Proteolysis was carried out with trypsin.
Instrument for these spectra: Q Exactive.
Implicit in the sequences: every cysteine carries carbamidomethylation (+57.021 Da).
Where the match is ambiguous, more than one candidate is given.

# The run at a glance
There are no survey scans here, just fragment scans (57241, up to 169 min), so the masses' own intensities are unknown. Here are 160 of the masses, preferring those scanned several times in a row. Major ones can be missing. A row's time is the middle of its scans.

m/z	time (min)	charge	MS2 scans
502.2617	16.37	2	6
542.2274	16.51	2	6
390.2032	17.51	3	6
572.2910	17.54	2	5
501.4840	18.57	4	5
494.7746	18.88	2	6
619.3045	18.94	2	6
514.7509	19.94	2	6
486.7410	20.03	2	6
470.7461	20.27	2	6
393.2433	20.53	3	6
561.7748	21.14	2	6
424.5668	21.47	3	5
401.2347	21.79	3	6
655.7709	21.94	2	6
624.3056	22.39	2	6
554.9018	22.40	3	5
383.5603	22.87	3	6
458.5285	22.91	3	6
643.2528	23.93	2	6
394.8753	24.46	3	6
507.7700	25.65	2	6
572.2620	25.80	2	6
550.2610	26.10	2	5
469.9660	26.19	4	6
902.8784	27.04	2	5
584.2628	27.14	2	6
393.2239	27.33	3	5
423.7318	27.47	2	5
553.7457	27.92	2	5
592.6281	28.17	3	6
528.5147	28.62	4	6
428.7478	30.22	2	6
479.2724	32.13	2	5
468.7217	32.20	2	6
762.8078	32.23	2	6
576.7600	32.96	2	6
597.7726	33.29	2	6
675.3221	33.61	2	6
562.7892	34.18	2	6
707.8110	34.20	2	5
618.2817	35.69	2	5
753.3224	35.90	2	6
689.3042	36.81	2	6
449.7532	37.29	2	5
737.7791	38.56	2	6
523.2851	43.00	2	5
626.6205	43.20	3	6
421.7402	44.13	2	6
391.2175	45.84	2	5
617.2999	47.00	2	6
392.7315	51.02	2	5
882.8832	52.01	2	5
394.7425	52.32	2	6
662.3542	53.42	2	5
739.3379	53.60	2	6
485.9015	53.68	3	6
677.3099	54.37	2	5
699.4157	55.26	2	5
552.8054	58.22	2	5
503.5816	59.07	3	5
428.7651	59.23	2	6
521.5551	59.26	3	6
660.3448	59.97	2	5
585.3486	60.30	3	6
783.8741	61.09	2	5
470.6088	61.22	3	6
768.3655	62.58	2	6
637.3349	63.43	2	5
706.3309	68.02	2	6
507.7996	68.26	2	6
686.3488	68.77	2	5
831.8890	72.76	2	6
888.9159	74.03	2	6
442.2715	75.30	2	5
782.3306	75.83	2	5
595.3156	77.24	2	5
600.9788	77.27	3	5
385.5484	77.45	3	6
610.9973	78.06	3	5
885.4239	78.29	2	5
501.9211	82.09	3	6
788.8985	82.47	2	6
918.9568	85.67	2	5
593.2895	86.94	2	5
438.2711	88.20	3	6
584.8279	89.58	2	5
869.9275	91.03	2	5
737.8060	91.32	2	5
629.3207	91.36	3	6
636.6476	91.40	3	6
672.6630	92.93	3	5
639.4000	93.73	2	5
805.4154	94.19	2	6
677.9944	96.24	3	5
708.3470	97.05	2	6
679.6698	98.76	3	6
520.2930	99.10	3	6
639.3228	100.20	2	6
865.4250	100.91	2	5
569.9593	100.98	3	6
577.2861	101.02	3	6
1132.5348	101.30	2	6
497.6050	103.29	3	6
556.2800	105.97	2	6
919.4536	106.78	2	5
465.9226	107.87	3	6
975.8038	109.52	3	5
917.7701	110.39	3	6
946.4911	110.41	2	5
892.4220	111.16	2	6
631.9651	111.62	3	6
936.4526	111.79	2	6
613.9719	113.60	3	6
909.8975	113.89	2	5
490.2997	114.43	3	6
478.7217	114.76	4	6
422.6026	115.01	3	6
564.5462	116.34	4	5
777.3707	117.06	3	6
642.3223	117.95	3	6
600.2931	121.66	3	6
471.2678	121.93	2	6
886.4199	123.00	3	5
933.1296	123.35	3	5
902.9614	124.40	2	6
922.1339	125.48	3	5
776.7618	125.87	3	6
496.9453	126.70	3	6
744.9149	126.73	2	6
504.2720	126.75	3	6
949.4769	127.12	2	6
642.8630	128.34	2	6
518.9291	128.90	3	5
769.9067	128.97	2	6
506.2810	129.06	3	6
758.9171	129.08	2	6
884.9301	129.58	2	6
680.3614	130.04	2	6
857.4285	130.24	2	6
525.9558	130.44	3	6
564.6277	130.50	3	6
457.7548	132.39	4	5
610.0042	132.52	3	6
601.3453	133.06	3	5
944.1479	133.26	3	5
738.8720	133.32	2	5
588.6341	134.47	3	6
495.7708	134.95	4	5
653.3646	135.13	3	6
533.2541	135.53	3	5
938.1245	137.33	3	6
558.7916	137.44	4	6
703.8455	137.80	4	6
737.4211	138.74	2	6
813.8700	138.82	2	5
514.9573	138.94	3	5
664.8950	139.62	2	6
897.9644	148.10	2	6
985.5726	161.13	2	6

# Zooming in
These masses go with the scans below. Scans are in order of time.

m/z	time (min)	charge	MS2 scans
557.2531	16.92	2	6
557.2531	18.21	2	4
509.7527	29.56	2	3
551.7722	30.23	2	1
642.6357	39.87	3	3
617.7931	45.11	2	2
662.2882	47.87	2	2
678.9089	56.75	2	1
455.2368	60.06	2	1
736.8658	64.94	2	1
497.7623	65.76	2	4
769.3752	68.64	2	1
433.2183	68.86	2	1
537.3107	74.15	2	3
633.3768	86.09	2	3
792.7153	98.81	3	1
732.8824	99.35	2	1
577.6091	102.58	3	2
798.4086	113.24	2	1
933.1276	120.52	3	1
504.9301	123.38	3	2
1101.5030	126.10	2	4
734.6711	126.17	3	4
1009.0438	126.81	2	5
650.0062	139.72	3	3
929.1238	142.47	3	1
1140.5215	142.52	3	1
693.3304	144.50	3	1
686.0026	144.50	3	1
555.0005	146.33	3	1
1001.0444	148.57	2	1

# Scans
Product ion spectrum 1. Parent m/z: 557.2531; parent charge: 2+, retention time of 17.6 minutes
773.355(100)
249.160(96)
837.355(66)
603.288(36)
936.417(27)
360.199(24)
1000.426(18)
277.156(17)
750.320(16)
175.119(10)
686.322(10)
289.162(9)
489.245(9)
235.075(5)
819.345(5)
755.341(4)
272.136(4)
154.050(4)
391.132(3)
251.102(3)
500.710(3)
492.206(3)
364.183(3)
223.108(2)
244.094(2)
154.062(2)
Match: IYSM[+15.9949]NEANR
Conf.: 0.99
Ions assigned: y_1 175.119, y_2 289.162, y_3 360.199, y_4 489.245, y_5 603.288, y_6 750.320, y_7 837.355, y_8 1000.426, y_8^2 500.710, b_2 277.156, b_3 364.183, y_2-NH3 272.136, y_6-CH4SO 686.322, y_7-CH4SO 773.355, y_7-H2O 819.345, y_8-CH4SO 936.417, y_8-NH3^2 492.206, a_2 249.160, int YS-CO 223.108, int SM[+15.9949] 235.075, int NE 244.094, int YS 251.102, int M[+15.9949]NE 391.132

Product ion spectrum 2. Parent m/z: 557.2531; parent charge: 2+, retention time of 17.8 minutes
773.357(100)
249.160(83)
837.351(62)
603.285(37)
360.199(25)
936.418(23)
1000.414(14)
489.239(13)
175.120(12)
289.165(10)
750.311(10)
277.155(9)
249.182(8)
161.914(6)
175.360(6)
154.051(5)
Same precursor as scan 1 and at about the same time. The peaks in common include scan 1's y_1, y_2, y_3, y_4, y_5, y_6, y_7 and y_8.
Match: IYSM[+15.9949]NEANR
Conf.: 0.99
Ions assigned: y_1 175.120, y_2 289.165, y_3 360.199, y_4 489.239, y_5 603.285, y_6 750.311, y_7 837.351, y_8 1000.414, b_2 277.155, y_7-CH4SO 773.357, y_8-CH4SO 936.418, a_2 249.160

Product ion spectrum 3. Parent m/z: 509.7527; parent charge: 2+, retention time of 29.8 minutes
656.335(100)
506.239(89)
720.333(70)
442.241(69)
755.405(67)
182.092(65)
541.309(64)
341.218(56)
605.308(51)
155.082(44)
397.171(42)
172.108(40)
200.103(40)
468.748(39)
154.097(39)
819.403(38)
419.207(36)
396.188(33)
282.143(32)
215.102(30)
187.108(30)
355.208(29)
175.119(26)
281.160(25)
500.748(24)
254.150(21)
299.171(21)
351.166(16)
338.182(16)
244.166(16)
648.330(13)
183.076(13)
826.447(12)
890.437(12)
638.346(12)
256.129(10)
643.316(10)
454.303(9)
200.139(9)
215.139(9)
Match: QAVDVSPM[+15.9949]R
Conf.: 0.99
Ions assigned: y_1 175.119, y_3 419.207, y_4 506.239, y_5 605.308, y_6 720.333, y_7 819.403, y_8 890.437, b_2 200.103, b_3 299.171, y_3-CH4SO 355.208, y_4-CH4SO 442.241, y_5-CH4SO 541.309, y_6-CH4SO 656.335, y_7-CH4SO 755.405, y_8-CH4SO 826.447, b_2-H2O 182.092, b_2-NH3 183.076, b_3-H2O 281.160, b_3-NH3 282.143, b_4-H2O 396.188, b_4-NH3 397.171, a_2 172.108, prec-H2O^2 500.748, int VS 187.108, int VD 215.102

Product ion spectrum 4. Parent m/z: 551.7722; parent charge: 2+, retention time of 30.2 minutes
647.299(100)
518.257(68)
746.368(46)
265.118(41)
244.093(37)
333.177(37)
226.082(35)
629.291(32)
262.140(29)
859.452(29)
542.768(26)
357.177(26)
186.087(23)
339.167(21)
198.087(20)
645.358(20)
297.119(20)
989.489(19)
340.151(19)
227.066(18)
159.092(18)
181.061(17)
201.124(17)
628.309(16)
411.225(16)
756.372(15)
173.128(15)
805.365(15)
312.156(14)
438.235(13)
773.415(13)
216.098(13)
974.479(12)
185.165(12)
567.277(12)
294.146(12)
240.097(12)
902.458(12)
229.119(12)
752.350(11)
Match: QDLVEGQADK
Conf.: 0.99
Ions assigned: y_2 262.140, y_3 333.177, y_5 518.257, y_6 647.299, y_7 746.368, y_8 859.452, y_9 974.479, b_2 244.093, b_3 357.177, y_6-H2O 629.291, b_2-H2O 226.082, b_2-NH3 227.066, b_3-H2O 339.167, b_3-NH3 340.151, b_4-H2O 438.235, b_5-H2O 567.277, b_7-H2O 752.350, a_2 216.098, prec-H2O^2 542.768, int GQ 186.087, int DL-CO 201.124, int DL 229.119

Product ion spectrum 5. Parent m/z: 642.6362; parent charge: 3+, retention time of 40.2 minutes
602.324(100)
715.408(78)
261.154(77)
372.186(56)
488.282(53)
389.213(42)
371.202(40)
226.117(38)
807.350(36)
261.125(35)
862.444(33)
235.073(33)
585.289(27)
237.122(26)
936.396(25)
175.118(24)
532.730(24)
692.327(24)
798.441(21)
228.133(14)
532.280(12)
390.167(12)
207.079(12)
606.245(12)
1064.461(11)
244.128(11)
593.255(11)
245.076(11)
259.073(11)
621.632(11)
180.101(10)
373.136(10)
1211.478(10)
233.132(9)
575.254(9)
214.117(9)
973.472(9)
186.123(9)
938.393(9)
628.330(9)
Match: M[+15.9949]STKEVDEQM[+15.9949]LNVQNK
Conf.: 0.50
Close rivals: M[+15.9949]STKEVDEQM[+15.9949]INVQNK 0.50
Mass alone cannot separate the I and L versions.
Ions assigned under the best match: y_2 261.154, y_3 389.213, y_4 488.282, y_5 602.324, y_6 715.408, y_7 862.444, b_2 235.073, b_5 593.255, b_6 692.327, b_7 807.350, b_8 936.396, b_9 1064.461, b_9^2 532.730, b_10 1211.478, b_10^2 606.245, y_2-NH3 244.128, y_3-H2O 371.202, y_3-NH3 372.186, y_5-NH3 585.289, y_7-CH4SO 798.441, y_8-NH3 973.472, b_5-H2O 575.254, b_6-CH4SO 628.330, a_2 207.079, int NV-CO 186.123, int NV 214.117, int LN 228.133, int M[+15.9949]L-CO 233.132, int DE 245.076, int M[+15.9949]L 261.125, int DEQ 373.136

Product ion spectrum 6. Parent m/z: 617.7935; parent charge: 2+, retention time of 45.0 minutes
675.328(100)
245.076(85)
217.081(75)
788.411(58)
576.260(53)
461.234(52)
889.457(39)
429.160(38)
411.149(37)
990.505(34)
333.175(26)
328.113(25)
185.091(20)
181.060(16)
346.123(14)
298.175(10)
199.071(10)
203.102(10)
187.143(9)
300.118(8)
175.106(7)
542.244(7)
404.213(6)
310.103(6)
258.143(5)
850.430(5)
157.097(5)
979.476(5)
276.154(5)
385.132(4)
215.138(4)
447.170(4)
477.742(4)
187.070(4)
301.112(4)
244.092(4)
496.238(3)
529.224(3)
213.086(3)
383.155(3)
Match: DETTIVDGAGEK
Conf.: 0.99
Ions assigned: y_2 276.154, y_3 333.175, y_4 404.213, y_5 461.234, y_6 576.260, y_7 675.328, y_8 788.411, y_9 889.457, y_10 990.505, b_2 245.076, b_3 346.123, b_4 447.170, y_2-H2O 258.143, b_3-H2O 328.113, b_4-H2O 429.160, b_5-H2O 542.244, a_2 217.081, int TT-CO 175.106, int TT-H2O 185.091, int GE 187.070, int TI-CO 187.143, int TT 203.102, int TI 215.138, int DGA 244.092, int DGAG 301.112

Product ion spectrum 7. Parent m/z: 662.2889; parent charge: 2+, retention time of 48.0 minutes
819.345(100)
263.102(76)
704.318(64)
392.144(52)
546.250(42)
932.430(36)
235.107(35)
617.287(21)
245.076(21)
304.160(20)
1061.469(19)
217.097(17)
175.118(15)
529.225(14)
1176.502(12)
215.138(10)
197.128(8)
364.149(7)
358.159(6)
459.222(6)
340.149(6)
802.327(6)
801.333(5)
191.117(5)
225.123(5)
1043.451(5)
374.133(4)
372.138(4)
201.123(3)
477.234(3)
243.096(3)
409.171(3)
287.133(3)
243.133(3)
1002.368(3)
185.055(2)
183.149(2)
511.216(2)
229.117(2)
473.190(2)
Match: FDEIDSAP[+15.9949]EER
Conf.: 0.75
Ions assigned: y_1 175.118, y_2 304.160, y_4 546.250, y_5 617.287, y_6 704.318, y_7 819.345, y_8 932.430, y_9 1061.469, y_10 1176.502, b_2 263.102, b_3 392.144, y_2-NH3 287.133, y_4-NH3 529.225, y_7-H2O 801.333, y_9-H2O 1043.451, b_3-H2O 374.133, a_2 235.107, a_3 364.149, int ID-CO 201.123, int EI-CO 215.138, int EI-H2O 225.123, int ID 229.117, int P[+15.9949]E 243.096, int EI 243.133, int DE 245.076, int DEI-H2O 340.149, int DEI 358.159, int P[+15.9949]EE 372.138

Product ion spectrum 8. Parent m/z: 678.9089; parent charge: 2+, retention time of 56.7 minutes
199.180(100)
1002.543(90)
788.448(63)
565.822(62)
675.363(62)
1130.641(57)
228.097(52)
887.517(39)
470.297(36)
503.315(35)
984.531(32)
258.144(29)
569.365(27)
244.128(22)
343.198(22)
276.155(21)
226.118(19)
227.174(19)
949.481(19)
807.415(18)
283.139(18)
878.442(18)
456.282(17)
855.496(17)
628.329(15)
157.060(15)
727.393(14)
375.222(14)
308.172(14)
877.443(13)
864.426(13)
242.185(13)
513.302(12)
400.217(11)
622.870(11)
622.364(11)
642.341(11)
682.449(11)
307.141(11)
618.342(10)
Match: not identified

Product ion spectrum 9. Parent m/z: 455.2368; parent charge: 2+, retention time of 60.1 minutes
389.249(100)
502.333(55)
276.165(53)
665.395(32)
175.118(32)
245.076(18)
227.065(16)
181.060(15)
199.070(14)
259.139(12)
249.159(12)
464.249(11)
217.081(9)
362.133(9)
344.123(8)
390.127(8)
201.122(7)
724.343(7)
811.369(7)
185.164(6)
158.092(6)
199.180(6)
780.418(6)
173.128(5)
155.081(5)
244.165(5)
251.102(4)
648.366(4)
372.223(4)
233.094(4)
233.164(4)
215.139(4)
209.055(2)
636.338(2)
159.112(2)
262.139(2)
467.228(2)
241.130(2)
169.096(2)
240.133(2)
Match: EDYLLTR
Conf.: 0.99
Ions assigned: y_1 175.118, y_2 276.165, y_3 389.249, y_4 502.333, y_5 665.395, y_6 780.418, b_2 245.076, y_1-NH3 158.092, y_2-NH3 259.139, y_3-NH3 372.223, y_5-NH3 648.366, b_2-H2O 227.065, b_3-H2O 390.127, a_2 217.081, int LT 215.139

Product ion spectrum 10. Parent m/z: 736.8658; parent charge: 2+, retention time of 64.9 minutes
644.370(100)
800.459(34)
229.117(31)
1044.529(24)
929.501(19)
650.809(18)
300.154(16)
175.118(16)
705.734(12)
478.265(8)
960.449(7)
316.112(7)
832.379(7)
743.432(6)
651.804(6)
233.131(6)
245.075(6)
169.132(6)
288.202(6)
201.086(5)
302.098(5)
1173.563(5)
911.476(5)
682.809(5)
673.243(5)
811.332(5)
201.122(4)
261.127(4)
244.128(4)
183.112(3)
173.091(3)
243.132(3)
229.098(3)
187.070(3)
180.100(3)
Match: LDAEDEGVPSTAIR
Conf.: 0.99
Ions assigned: y_1 175.118, y_2 288.202, y_6 644.370, y_7 743.432, y_8 800.459, y_9 929.501, y_10 1044.529, y_11 1173.563, b_2 229.117, b_3 300.154, a_2 201.122, int TA 173.091, int DA 187.070, int AE 201.086, int ED 245.075, int DEG 302.098, int DAE 316.112

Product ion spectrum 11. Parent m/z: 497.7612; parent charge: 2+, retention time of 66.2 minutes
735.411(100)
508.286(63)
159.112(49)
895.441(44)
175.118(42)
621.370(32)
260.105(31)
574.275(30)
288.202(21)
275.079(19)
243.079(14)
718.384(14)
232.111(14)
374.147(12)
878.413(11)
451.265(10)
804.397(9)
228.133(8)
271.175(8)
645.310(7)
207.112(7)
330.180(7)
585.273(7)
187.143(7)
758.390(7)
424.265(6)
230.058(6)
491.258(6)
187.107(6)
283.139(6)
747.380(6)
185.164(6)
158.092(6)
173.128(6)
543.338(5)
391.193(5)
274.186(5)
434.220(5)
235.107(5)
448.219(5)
Match: VCNLGYLR
Conf.: 0.99
Ions assigned: y_1 175.118, y_2 288.202, y_3 451.265, y_4 508.286, y_5 621.370, y_6 735.411, y_7 895.441, b_2 260.105, b_3 374.147, y_1-NH3 158.092, y_2-NH3 271.175, y_4-NH3 491.258, y_6-NH3 718.384, y_7-NH3 878.413, a_2 232.111, int NL 228.133, int CN 275.079, int NLGY 448.219

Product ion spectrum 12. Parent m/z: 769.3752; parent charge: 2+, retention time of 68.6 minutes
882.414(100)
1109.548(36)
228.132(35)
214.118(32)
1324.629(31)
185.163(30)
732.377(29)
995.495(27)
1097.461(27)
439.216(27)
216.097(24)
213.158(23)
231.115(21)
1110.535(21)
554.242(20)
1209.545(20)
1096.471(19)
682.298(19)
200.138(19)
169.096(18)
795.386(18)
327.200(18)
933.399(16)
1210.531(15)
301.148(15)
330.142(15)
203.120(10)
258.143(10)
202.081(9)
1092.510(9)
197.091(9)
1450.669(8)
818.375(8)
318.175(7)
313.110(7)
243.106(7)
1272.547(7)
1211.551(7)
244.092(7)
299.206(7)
Match: unassigned

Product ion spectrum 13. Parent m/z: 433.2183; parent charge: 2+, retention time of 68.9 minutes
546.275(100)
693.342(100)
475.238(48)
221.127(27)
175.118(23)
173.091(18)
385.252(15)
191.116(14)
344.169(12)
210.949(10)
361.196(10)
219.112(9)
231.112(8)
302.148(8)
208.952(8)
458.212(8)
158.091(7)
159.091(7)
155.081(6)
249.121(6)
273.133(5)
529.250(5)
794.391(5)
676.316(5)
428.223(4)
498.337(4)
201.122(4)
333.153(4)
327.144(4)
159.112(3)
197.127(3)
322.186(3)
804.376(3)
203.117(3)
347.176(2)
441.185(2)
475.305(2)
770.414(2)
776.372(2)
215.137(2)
Match: ATFANWR
Conf.: 0.99
Ions assigned: y_1 175.118, y_2 361.196, y_3 475.238, y_4 546.275, y_5 693.342, y_5^2 347.176, y_6 794.391, b_2 173.091, y_1-NH3 158.091, y_2-NH3 344.169, y_3-NH3 458.212, y_4-NH3 529.250, y_5-NH3 676.316, y_6-H2O 776.372, b_2-H2O 155.081, b_3-H2O 302.148, int FA-CO 191.116, int FA 219.112, int TF-CO 221.127, int TF-H2O 231.112, int TF 249.121, int FAN 333.153, W immonium 159.091

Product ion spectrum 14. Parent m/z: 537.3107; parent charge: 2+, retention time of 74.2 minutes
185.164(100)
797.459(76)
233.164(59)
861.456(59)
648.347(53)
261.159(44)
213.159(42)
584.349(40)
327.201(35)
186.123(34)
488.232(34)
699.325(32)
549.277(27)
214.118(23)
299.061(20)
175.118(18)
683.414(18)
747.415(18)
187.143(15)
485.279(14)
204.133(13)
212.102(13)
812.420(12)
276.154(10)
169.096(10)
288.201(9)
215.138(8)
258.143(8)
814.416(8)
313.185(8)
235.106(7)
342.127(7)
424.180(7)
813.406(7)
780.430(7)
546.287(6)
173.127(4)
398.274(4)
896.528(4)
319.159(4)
Match: LVNVVNM[+15.9949]IR
Conf.: 0.99
Ions assigned: y_1 175.118, y_2 288.201, y_4 549.277, y_5 648.347, y_6 747.415, y_7 861.456, b_2 213.159, b_3 327.201, y_4-CH4SO 485.279, y_5-CH4SO 584.349, y_6-CH4SO 683.414, y_7-CH4SO 797.459, y_8-CH4SO 896.528, a_2 185.164, int VNV 313.185

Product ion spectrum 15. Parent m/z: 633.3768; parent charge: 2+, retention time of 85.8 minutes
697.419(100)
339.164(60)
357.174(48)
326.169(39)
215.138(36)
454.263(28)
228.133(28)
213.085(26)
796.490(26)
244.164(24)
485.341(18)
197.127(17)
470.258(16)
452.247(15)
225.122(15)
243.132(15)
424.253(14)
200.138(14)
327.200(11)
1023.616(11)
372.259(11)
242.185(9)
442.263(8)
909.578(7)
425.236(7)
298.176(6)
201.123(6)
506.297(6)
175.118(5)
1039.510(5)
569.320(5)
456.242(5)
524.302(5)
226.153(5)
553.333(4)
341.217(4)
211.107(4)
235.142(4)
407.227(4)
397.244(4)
Match: IDQIVKHWVK
Conf.: 0.60
Ions assigned: y_6 796.490, y_7 909.578, b_3 357.174, b_4 470.258, b_5 569.320, b_6 697.419, b_2-H2O 211.107, b_3-H2O 339.164, b_4-H2O 452.247, a_2 201.123, a_4 442.263, int QIV 341.217, int DQIV 456.242

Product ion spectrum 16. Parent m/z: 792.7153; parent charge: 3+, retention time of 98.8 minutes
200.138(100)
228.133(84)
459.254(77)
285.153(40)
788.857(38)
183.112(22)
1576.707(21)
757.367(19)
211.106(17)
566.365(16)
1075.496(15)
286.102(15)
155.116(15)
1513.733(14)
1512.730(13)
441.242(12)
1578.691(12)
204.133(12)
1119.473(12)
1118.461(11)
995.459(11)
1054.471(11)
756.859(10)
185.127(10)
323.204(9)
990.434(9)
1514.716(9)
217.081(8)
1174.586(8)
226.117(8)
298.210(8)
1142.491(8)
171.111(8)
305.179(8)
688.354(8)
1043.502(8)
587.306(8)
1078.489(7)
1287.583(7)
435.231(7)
Match: NLGLDTSVPSLHM[+15.9949]CFTGAPGTGK
Conf.: 0.90
Ions assigned: y_2 204.133, y_3 305.179, y_5 459.254, y_7 587.306, y_8 688.354, y_10 995.459, y_11 1142.491, y_15 1576.707, y_15^2 788.857, b_2 228.133, b_3 285.153, y_5-H2O 441.242, y_15-CH4SO^2 756.859, b_2-NH3 211.106, b_21-NH3^2 1078.489, a_2 200.138, int LG 171.111, int DT 217.081, int GAP 226.117, int PSLH 435.231

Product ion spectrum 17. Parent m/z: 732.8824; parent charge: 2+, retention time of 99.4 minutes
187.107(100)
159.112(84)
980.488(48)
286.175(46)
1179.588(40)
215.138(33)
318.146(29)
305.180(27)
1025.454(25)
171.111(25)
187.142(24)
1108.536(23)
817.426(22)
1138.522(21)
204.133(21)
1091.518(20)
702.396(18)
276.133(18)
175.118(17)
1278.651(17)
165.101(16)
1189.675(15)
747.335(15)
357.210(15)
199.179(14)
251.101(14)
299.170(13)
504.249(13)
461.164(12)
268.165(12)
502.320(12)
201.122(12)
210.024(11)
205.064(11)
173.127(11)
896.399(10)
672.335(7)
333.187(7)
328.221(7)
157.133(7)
Match: SVVAQYDAEELLK
Conf.: 0.99
Ions assigned: y_4 502.320, y_6 702.396, y_7 817.426, y_8 980.488, y_9 1108.536, y_10 1179.588, y_11 1278.651, b_2 187.107, b_3 286.175, b_4 357.210, y_9-NH3 1091.518, b_3-H2O 268.165, a_2 159.112, int VA 171.111, int VAQ 299.170

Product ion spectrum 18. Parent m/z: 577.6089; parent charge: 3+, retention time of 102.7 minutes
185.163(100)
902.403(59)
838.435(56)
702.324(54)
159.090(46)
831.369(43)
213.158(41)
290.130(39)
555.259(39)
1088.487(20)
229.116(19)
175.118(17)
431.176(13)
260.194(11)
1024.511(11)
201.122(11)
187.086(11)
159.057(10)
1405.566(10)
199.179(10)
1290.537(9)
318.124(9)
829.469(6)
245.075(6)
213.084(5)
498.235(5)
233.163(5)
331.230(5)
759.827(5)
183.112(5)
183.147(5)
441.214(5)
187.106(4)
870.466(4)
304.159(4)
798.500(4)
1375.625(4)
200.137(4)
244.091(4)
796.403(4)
Match: IVLDSDWAEFGGHER
Conf.: 0.99
Ions assigned: y_1 175.118, y_2 304.159, y_3 441.214, y_4 498.235, y_5 555.259, y_6 702.324, y_7 831.369, y_8 902.403, y_9 1088.487, y_11 1290.537, y_12 1405.566, y_13^2 759.827, b_2 213.158, a_2 185.163, int LD-CO 201.122, int LD 229.116, int LDSD 431.176, W immonium 159.090

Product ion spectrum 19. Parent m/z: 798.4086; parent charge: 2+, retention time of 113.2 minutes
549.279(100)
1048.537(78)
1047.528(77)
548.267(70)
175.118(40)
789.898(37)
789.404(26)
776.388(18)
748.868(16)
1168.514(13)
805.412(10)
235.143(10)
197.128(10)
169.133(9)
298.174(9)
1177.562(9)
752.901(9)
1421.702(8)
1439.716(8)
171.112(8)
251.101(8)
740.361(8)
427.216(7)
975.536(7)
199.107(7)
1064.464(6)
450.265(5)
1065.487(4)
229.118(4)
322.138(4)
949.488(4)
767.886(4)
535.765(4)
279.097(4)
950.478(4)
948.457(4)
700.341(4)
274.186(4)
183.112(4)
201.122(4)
Match: VPTIDVSVVDLTCR with a sodium ion in place of a proton (+21.982 Da) (unlocalised)
Conf.: 0.90
Ions assigned: y_1 175.118, y_4 549.279, y_9 1048.537, y_12^2 700.341, y_13^2 748.868, b_2 197.128, b_3 298.174, b_5 548.267, b_10 1047.528, b_13 1421.702, y_10-NH3 1168.514, y_13-NH3^2 740.361, a_2 169.133, prec-H2O^2 789.404, prec-NH3^2 789.898, int PT-CO 171.112, int PT 199.107, int DL-CO 201.122, int DL 229.118, int ID[+21.9819] 251.101

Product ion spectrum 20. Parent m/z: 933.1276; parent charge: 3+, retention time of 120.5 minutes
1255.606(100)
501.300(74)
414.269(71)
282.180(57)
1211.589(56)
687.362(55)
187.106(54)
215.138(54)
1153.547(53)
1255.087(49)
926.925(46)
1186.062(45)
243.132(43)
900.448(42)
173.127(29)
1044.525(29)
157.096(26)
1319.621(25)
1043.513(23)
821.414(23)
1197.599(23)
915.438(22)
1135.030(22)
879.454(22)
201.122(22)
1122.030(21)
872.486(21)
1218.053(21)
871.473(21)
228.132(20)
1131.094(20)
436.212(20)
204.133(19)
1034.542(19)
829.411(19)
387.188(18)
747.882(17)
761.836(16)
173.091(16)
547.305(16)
Match: VSLETGM[+15.9949]TQLGGHCIYYALADSPLGK
Conf.: 0.75
Close rivals: VSLETGMTQLGGH[+15.9949]CIYYALADSPLGK 0.10
The fragments leave the site open.
Ions assigned under the best match: y_2 204.133, y_4 414.269, y_5 501.300, y_7 687.362, y_9 871.473, y_10 1034.542, y_11 1197.599, b_2 187.106, b_3-H2O 282.180, int LGG 228.132

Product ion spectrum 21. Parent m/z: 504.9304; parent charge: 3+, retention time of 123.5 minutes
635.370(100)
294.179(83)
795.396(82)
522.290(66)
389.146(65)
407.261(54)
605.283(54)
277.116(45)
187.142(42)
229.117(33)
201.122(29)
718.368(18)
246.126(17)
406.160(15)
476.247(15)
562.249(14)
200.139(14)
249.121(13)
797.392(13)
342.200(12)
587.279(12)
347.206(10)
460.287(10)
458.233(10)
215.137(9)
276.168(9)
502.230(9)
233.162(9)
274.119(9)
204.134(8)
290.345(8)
Match: AKFEELCLDLFK
Conf.: 0.99
Ions assigned: y_2 294.179, y_3 407.261, y_3^2 204.134, y_4 522.290, y_5 635.370, y_6 795.396, b_2 200.139, b_3 347.206, b_4 476.247, b_5 605.283, b_6 718.368, y_2-H2O 276.168, b_4-H2O 458.233, b_5-H2O 587.279, int LD-CO 201.122, int LD 229.117, int LC-CO 246.126, int FE-CO 249.121, int LC 274.119, int FE 277.116, int LDL 342.200, int CLD 389.146, int FEE 406.160, int LCLD 502.230

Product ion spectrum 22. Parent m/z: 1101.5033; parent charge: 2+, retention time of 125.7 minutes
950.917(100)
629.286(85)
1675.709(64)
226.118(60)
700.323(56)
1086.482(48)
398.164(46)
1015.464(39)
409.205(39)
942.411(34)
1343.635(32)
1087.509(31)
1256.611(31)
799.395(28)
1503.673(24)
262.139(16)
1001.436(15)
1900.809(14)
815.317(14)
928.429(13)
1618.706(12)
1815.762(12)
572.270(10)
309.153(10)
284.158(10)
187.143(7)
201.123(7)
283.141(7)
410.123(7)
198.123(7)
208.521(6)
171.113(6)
Match: LSTPQGDCSGLASEVAGYFDK
Conf.: 0.99
Ions assigned: y_2 262.139, y_3 409.205, y_4 572.270, y_5 629.286, y_6 700.323, y_7 799.395, y_8 928.429, y_9 1015.464, y_10 1086.482, y_12 1256.611, y_13 1343.635, y_14 1503.673, y_15 1618.706, y_16 1675.709, y_18 1900.809, y_18^2 950.917, y_19^2 1001.436, b_2 201.123, y_18-NH3^2 942.411, b_3-H2O 284.158, int GL 171.113, int PQ-CO 198.123, int PQ 226.118, int PQGD 398.164

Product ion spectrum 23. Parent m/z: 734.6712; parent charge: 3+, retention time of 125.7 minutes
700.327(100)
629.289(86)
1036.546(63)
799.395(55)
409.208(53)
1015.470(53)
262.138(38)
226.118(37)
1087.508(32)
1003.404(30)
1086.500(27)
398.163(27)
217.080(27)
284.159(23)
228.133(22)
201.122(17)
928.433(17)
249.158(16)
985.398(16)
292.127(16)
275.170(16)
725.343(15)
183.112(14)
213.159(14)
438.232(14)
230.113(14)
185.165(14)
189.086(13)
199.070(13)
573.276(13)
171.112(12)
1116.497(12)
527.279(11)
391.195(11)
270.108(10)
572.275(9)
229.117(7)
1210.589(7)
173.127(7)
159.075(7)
Same neutral mass as scan 22, at another charge and at about the same time. Recurring here: that scan's y_3, y_4, y_5, y_6, y_7, y_8, y_9 and y_10.
Match: LSTPQGDCSGLASEVAGYFDK
Conf.: 0.99
Ions assigned: y_2 262.138, y_3 409.208, y_4 572.275, y_5 629.289, y_6 700.327, y_7 799.395, y_8 928.433, y_9 1015.470, y_10 1086.500, b_2 201.122, b_5 527.279, b_10 1003.404, b_11 1116.497, y_3-H2O 391.195, b_2-H2O 183.112, b_3-H2O 284.159, b_10-H2O 985.398, a_2 173.127, int AS 159.075, int GL 171.112, int ST 189.086, int SE-H2O 199.070, int SE 217.080, int PQ 226.118, int VAG 228.133, int EV 229.117, int AGY 292.127, int PQGD 398.163, y_10+i 1087.508

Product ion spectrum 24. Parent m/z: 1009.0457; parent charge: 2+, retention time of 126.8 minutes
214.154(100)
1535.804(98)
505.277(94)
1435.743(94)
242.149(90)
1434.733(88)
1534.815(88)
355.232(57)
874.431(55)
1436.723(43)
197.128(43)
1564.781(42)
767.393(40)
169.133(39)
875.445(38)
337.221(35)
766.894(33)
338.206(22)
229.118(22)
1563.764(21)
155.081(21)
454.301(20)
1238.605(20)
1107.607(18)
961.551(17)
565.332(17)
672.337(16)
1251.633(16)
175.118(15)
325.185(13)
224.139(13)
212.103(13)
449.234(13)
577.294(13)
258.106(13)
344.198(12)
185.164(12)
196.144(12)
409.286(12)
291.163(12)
Match: QILVEPVFAQW[+15.9949]IQASSGK
Conf.: 0.40
Ions assigned: y_3 291.163, y_5 449.234, y_6 577.294, y_11 1238.605, y_13 1434.733, y_14 1563.764, b_2 242.149, b_3 355.232, b_4 454.301, y_8-H2O 874.431, b_2-H2O 224.139, b_3-H2O 337.221, b_3-NH3 338.206, b_5-H2O 565.332, b_10-H2O 1107.607, a_2 214.154, int PV-CO 169.133, int PV 197.128, int VE 229.118, int PVF 344.198, y_13+i 1435.743

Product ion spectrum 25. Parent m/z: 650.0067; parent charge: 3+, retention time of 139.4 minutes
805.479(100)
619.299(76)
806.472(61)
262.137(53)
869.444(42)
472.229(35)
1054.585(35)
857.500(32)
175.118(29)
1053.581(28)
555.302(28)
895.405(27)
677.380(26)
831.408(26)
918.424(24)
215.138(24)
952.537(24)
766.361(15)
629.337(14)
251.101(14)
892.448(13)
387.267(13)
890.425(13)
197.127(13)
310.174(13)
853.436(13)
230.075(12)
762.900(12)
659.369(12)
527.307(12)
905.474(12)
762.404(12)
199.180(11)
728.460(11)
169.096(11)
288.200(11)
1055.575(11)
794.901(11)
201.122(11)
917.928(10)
Match: RM[+15.9949]PAFFETFPVILVDK plus a sodium ion in place of a proton (+21.982 Da), site not determined
Conf.: 0.35
Ions assigned: y_7 805.479, y_8 952.537, y_9 1053.581, y_9^2 527.307, b_4 472.229, b_5 619.299, b_6 766.361, b_7 895.405, b_5-CH4SO 555.302, b_7-CH4SO 831.408, b_15-H2O^2 892.448, int PVILVD[+21.9819] 659.369, y_9+i 1054.585

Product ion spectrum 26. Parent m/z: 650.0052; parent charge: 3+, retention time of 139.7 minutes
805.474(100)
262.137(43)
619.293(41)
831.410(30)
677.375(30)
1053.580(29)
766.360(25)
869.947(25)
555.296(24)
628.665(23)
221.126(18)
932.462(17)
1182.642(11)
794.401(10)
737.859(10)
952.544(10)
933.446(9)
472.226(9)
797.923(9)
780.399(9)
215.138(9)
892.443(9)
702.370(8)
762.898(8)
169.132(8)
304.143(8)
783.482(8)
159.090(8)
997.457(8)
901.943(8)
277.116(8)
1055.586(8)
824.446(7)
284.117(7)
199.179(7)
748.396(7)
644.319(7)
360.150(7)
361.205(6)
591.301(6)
Match: unidentified

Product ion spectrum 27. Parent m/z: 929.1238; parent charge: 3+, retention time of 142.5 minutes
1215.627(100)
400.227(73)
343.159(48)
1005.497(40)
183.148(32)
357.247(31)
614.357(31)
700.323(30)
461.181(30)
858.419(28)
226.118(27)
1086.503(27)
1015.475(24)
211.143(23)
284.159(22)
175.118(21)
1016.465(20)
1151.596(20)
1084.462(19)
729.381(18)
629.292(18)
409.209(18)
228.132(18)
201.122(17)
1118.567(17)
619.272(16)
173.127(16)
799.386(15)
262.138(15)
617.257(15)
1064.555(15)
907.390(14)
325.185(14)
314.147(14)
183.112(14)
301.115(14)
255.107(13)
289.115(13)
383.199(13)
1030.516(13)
Match: no confident match

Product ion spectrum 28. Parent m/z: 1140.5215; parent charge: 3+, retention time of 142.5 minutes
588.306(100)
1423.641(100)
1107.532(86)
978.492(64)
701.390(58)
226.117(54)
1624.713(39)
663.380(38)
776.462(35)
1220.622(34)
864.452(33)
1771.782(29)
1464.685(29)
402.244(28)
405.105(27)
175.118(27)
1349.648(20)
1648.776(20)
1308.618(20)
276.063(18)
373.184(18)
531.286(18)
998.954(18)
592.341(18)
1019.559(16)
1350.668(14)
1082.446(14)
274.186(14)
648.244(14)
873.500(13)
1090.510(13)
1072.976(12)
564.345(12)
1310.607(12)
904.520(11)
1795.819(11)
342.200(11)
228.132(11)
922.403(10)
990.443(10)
Match: LLDLHALGAECEDPQFCDEIENYLGDQVR
Conf.: 0.90
Ions assigned: y_1 175.118, y_2 274.186, y_3 402.244, b_3 342.200, b_5 592.341, b_6 663.380, b_7 776.462, b_9 904.520, b_24^2 1423.641, a_5 564.345, int PQF 373.184, int CED 405.105, int PQFCD 648.244

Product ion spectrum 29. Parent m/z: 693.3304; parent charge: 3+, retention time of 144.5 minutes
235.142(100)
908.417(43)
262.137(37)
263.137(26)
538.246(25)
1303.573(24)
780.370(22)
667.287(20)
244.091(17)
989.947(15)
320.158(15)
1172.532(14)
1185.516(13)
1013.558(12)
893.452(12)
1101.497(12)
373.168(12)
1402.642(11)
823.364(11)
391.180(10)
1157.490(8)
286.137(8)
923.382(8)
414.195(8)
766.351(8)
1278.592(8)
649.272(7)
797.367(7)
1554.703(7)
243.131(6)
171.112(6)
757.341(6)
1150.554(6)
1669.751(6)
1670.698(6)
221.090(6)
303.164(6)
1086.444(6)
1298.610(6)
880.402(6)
Match: VYGLDQVMAGELLEFEDK with a sodium ion in place of a proton (+21.982 Da) (unlocalised)
Conf.: 0.90
Ions assigned: y_2 262.137, y_3 391.180, y_4 538.246, y_5 667.287, y_6 780.370, y_7 893.452, y_9 1101.497, y_10 1172.532, y_11 1303.573, y_12 1402.642, y_14^2 823.364, y_16^2 908.417, y_17^2 989.947, b_2 263.137, b_3 320.158, b_11 1185.516, y_3-H2O 373.168, y_5-H2O 649.272, y_13-NH3^2 757.341, a_2 235.142, int GL 171.112, int YG 221.090, int LE 243.131, int DQ 244.091, int GLD 286.137, int GLDQ 414.195

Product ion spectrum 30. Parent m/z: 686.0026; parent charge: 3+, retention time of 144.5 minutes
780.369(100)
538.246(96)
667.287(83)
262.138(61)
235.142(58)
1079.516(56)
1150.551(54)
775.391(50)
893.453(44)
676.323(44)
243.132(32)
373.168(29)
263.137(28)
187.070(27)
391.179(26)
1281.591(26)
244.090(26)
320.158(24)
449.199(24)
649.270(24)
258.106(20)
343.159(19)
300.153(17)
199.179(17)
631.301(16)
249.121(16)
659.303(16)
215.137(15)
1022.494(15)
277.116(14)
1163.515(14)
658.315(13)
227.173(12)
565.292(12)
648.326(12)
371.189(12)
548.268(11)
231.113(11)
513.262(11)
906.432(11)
Compared with scan 29, this peptide measures about 21.98 Da lighter. Shared peaks include scan 29's b_2, b_3, y_2, y_3, y_4, y_5, y_6 and y_7. Moved by the same mass: scan 29's y_9 to 1079.516, y_10 to 1150.551, y_11 to 1281.591.
Match: VYGLDQVMAGELLEFEDK
Conf.: 0.99
Ions assigned: y_2 262.138, y_3 391.179, y_4 538.246, y_5 667.287, y_6 780.369, y_7 893.453, y_8 1022.494, y_9 1079.516, y_10 1150.551, y_11 1281.591, b_2 263.137, b_3 320.158, b_5 548.268, b_6 676.323, b_7 775.391, b_8 906.432, y_3-H2O 373.168, b_6-H2O 658.315, b_6-NH3 659.303, a_2 235.142, a_6 648.326, int GE 187.070, int LL-CO 199.179, int EL-CO 215.137, int LL 227.173, int VM 231.113, int EL 243.132, int DQ 244.090, int EF-CO 249.121, int AGE 258.106, int EF 277.116, int GEL 300.153, int DQV 343.159, int AGEL 371.189, int YGLD 449.199

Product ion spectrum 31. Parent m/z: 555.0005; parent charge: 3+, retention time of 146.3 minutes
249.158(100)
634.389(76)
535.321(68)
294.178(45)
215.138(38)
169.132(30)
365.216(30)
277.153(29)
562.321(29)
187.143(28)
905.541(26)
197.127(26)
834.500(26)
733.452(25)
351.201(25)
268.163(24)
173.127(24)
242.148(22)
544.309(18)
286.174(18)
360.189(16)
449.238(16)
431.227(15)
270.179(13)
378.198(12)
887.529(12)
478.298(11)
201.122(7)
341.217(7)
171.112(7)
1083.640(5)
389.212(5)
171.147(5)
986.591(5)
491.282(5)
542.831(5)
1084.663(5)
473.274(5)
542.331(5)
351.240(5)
Match: YITLAPVATVVGLAFK
Conf.: 0.99
Ions assigned: y_2 294.178, y_3 365.216, y_4 478.298, y_5 535.321, y_5^2 268.163, y_6 634.389, y_7 733.452, y_8 834.500, y_9 905.541, b_2 277.153, b_3 378.198, b_4 491.282, b_5 562.321, y_9-H2O 887.529, y_10-H2O 986.591, y_11-H2O 1083.640, y_11-H2O^2 542.331, b_3-H2O 360.189, b_4-H2O 473.274, b_5-H2O 544.309, a_2 249.158, int PV-CO 169.132, int VA 171.112, int TV-CO 173.127, int IT-CO 187.143, int PV 197.127, int TV 201.122, int IT 215.138, int GLA 242.148, int VGL 270.179, int TLA 286.174, int VGLA 341.217, y_11-H2O^2+i 542.831

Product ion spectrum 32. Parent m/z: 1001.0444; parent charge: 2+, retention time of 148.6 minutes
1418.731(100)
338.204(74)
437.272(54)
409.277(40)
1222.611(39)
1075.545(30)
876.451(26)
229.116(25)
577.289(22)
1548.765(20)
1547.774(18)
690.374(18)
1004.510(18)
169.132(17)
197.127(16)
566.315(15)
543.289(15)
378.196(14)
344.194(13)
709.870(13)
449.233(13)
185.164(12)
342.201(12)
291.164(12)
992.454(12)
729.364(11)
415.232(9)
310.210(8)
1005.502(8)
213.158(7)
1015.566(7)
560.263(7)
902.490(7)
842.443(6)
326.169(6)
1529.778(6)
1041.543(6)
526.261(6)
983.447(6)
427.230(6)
Match: QILVEPVFAQWIQASSGK
Conf.: 0.99
Ions assigned: y_3 291.164, y_4 378.196, y_5 449.233, y_6 577.289, y_7 690.374, y_8 876.451, y_9 1004.510, y_10 1075.545, y_11 1222.611, y_13 1418.731, y_13^2 709.870, y_14 1547.774, y_6-NH3 560.263, b_3-NH3 338.204, b_4-NH3 437.272, b_5-NH3 566.315, int PV-CO 169.132, int LV-CO 185.164, int PV 197.127, int LV 213.158, int VE 229.116, int VEP 326.169, int LVE 342.201, int PVF 344.194, int PVFA 415.232, int PVFAQ 543.289, int PVFAQW 729.364, y_14+i 1548.765

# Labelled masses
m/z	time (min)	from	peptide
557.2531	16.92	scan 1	IYSM[+15.9949]NEANR
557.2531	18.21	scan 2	IYSM[+15.9949]NEANR
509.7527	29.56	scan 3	QAVDVSPM[+15.9949]R
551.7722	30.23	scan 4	QDLVEGQADK
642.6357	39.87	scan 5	M[+15.9949]STKEVDEQM[+15.9949]LNVQNK (I or L uncertain)
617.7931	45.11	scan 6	DETTIVDGAGEK
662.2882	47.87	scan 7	FDEIDSAP[+15.9949]EER (uncertain)
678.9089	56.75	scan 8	no label
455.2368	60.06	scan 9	EDYLLTR
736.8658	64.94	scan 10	LDAEDEGVPSTAIR
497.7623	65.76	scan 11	VCNLGYLR
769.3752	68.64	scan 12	no label
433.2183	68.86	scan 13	ATFANWR
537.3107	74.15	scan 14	LVNVVNM[+15.9949]IR
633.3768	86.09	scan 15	IDQIVKHWVK (uncertain)
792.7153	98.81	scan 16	NLGLDTSVPSLHM[+15.9949]CFTGAPGTGK
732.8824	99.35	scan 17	SVVAQYDAEELLK
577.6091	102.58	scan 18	IVLDSDWAEFGGHER
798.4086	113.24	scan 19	VPTIDVSVVDLTCR plus a sodium ion in place of a proton (+21.982 Da), site not determined
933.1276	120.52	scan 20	VSLETGM[+15.9949]TQLGGHCIYYALADSPLGK (site uncertain)
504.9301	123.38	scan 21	AKFEELCLDLFK
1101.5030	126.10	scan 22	LSTPQGDCSGLASEVAGYFDK
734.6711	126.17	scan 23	LSTPQGDCSGLASEVAGYFDK
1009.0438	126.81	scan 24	QILVEPVFAQW[+15.9949]IQASSGK (only a guess)
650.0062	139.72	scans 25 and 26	RM[+15.9949]PAFFETFPVILVDK with a sodium ion in place of a proton (+21.982 Da); the site is not settled (only a guess)
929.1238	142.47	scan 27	no label
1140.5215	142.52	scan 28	LLDLHALGAECEDPQFCDEIENYLGDQVR
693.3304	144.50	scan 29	VYGLDQVMAGELLEFEDK with a sodium ion in place of a proton (+21.982 Da); the site is not settled
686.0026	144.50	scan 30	VYGLDQVMAGELLEFEDK
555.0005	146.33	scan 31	YITLAPVATVVGLAFK
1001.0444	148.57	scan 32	QILVEPVFAQWIQASSGK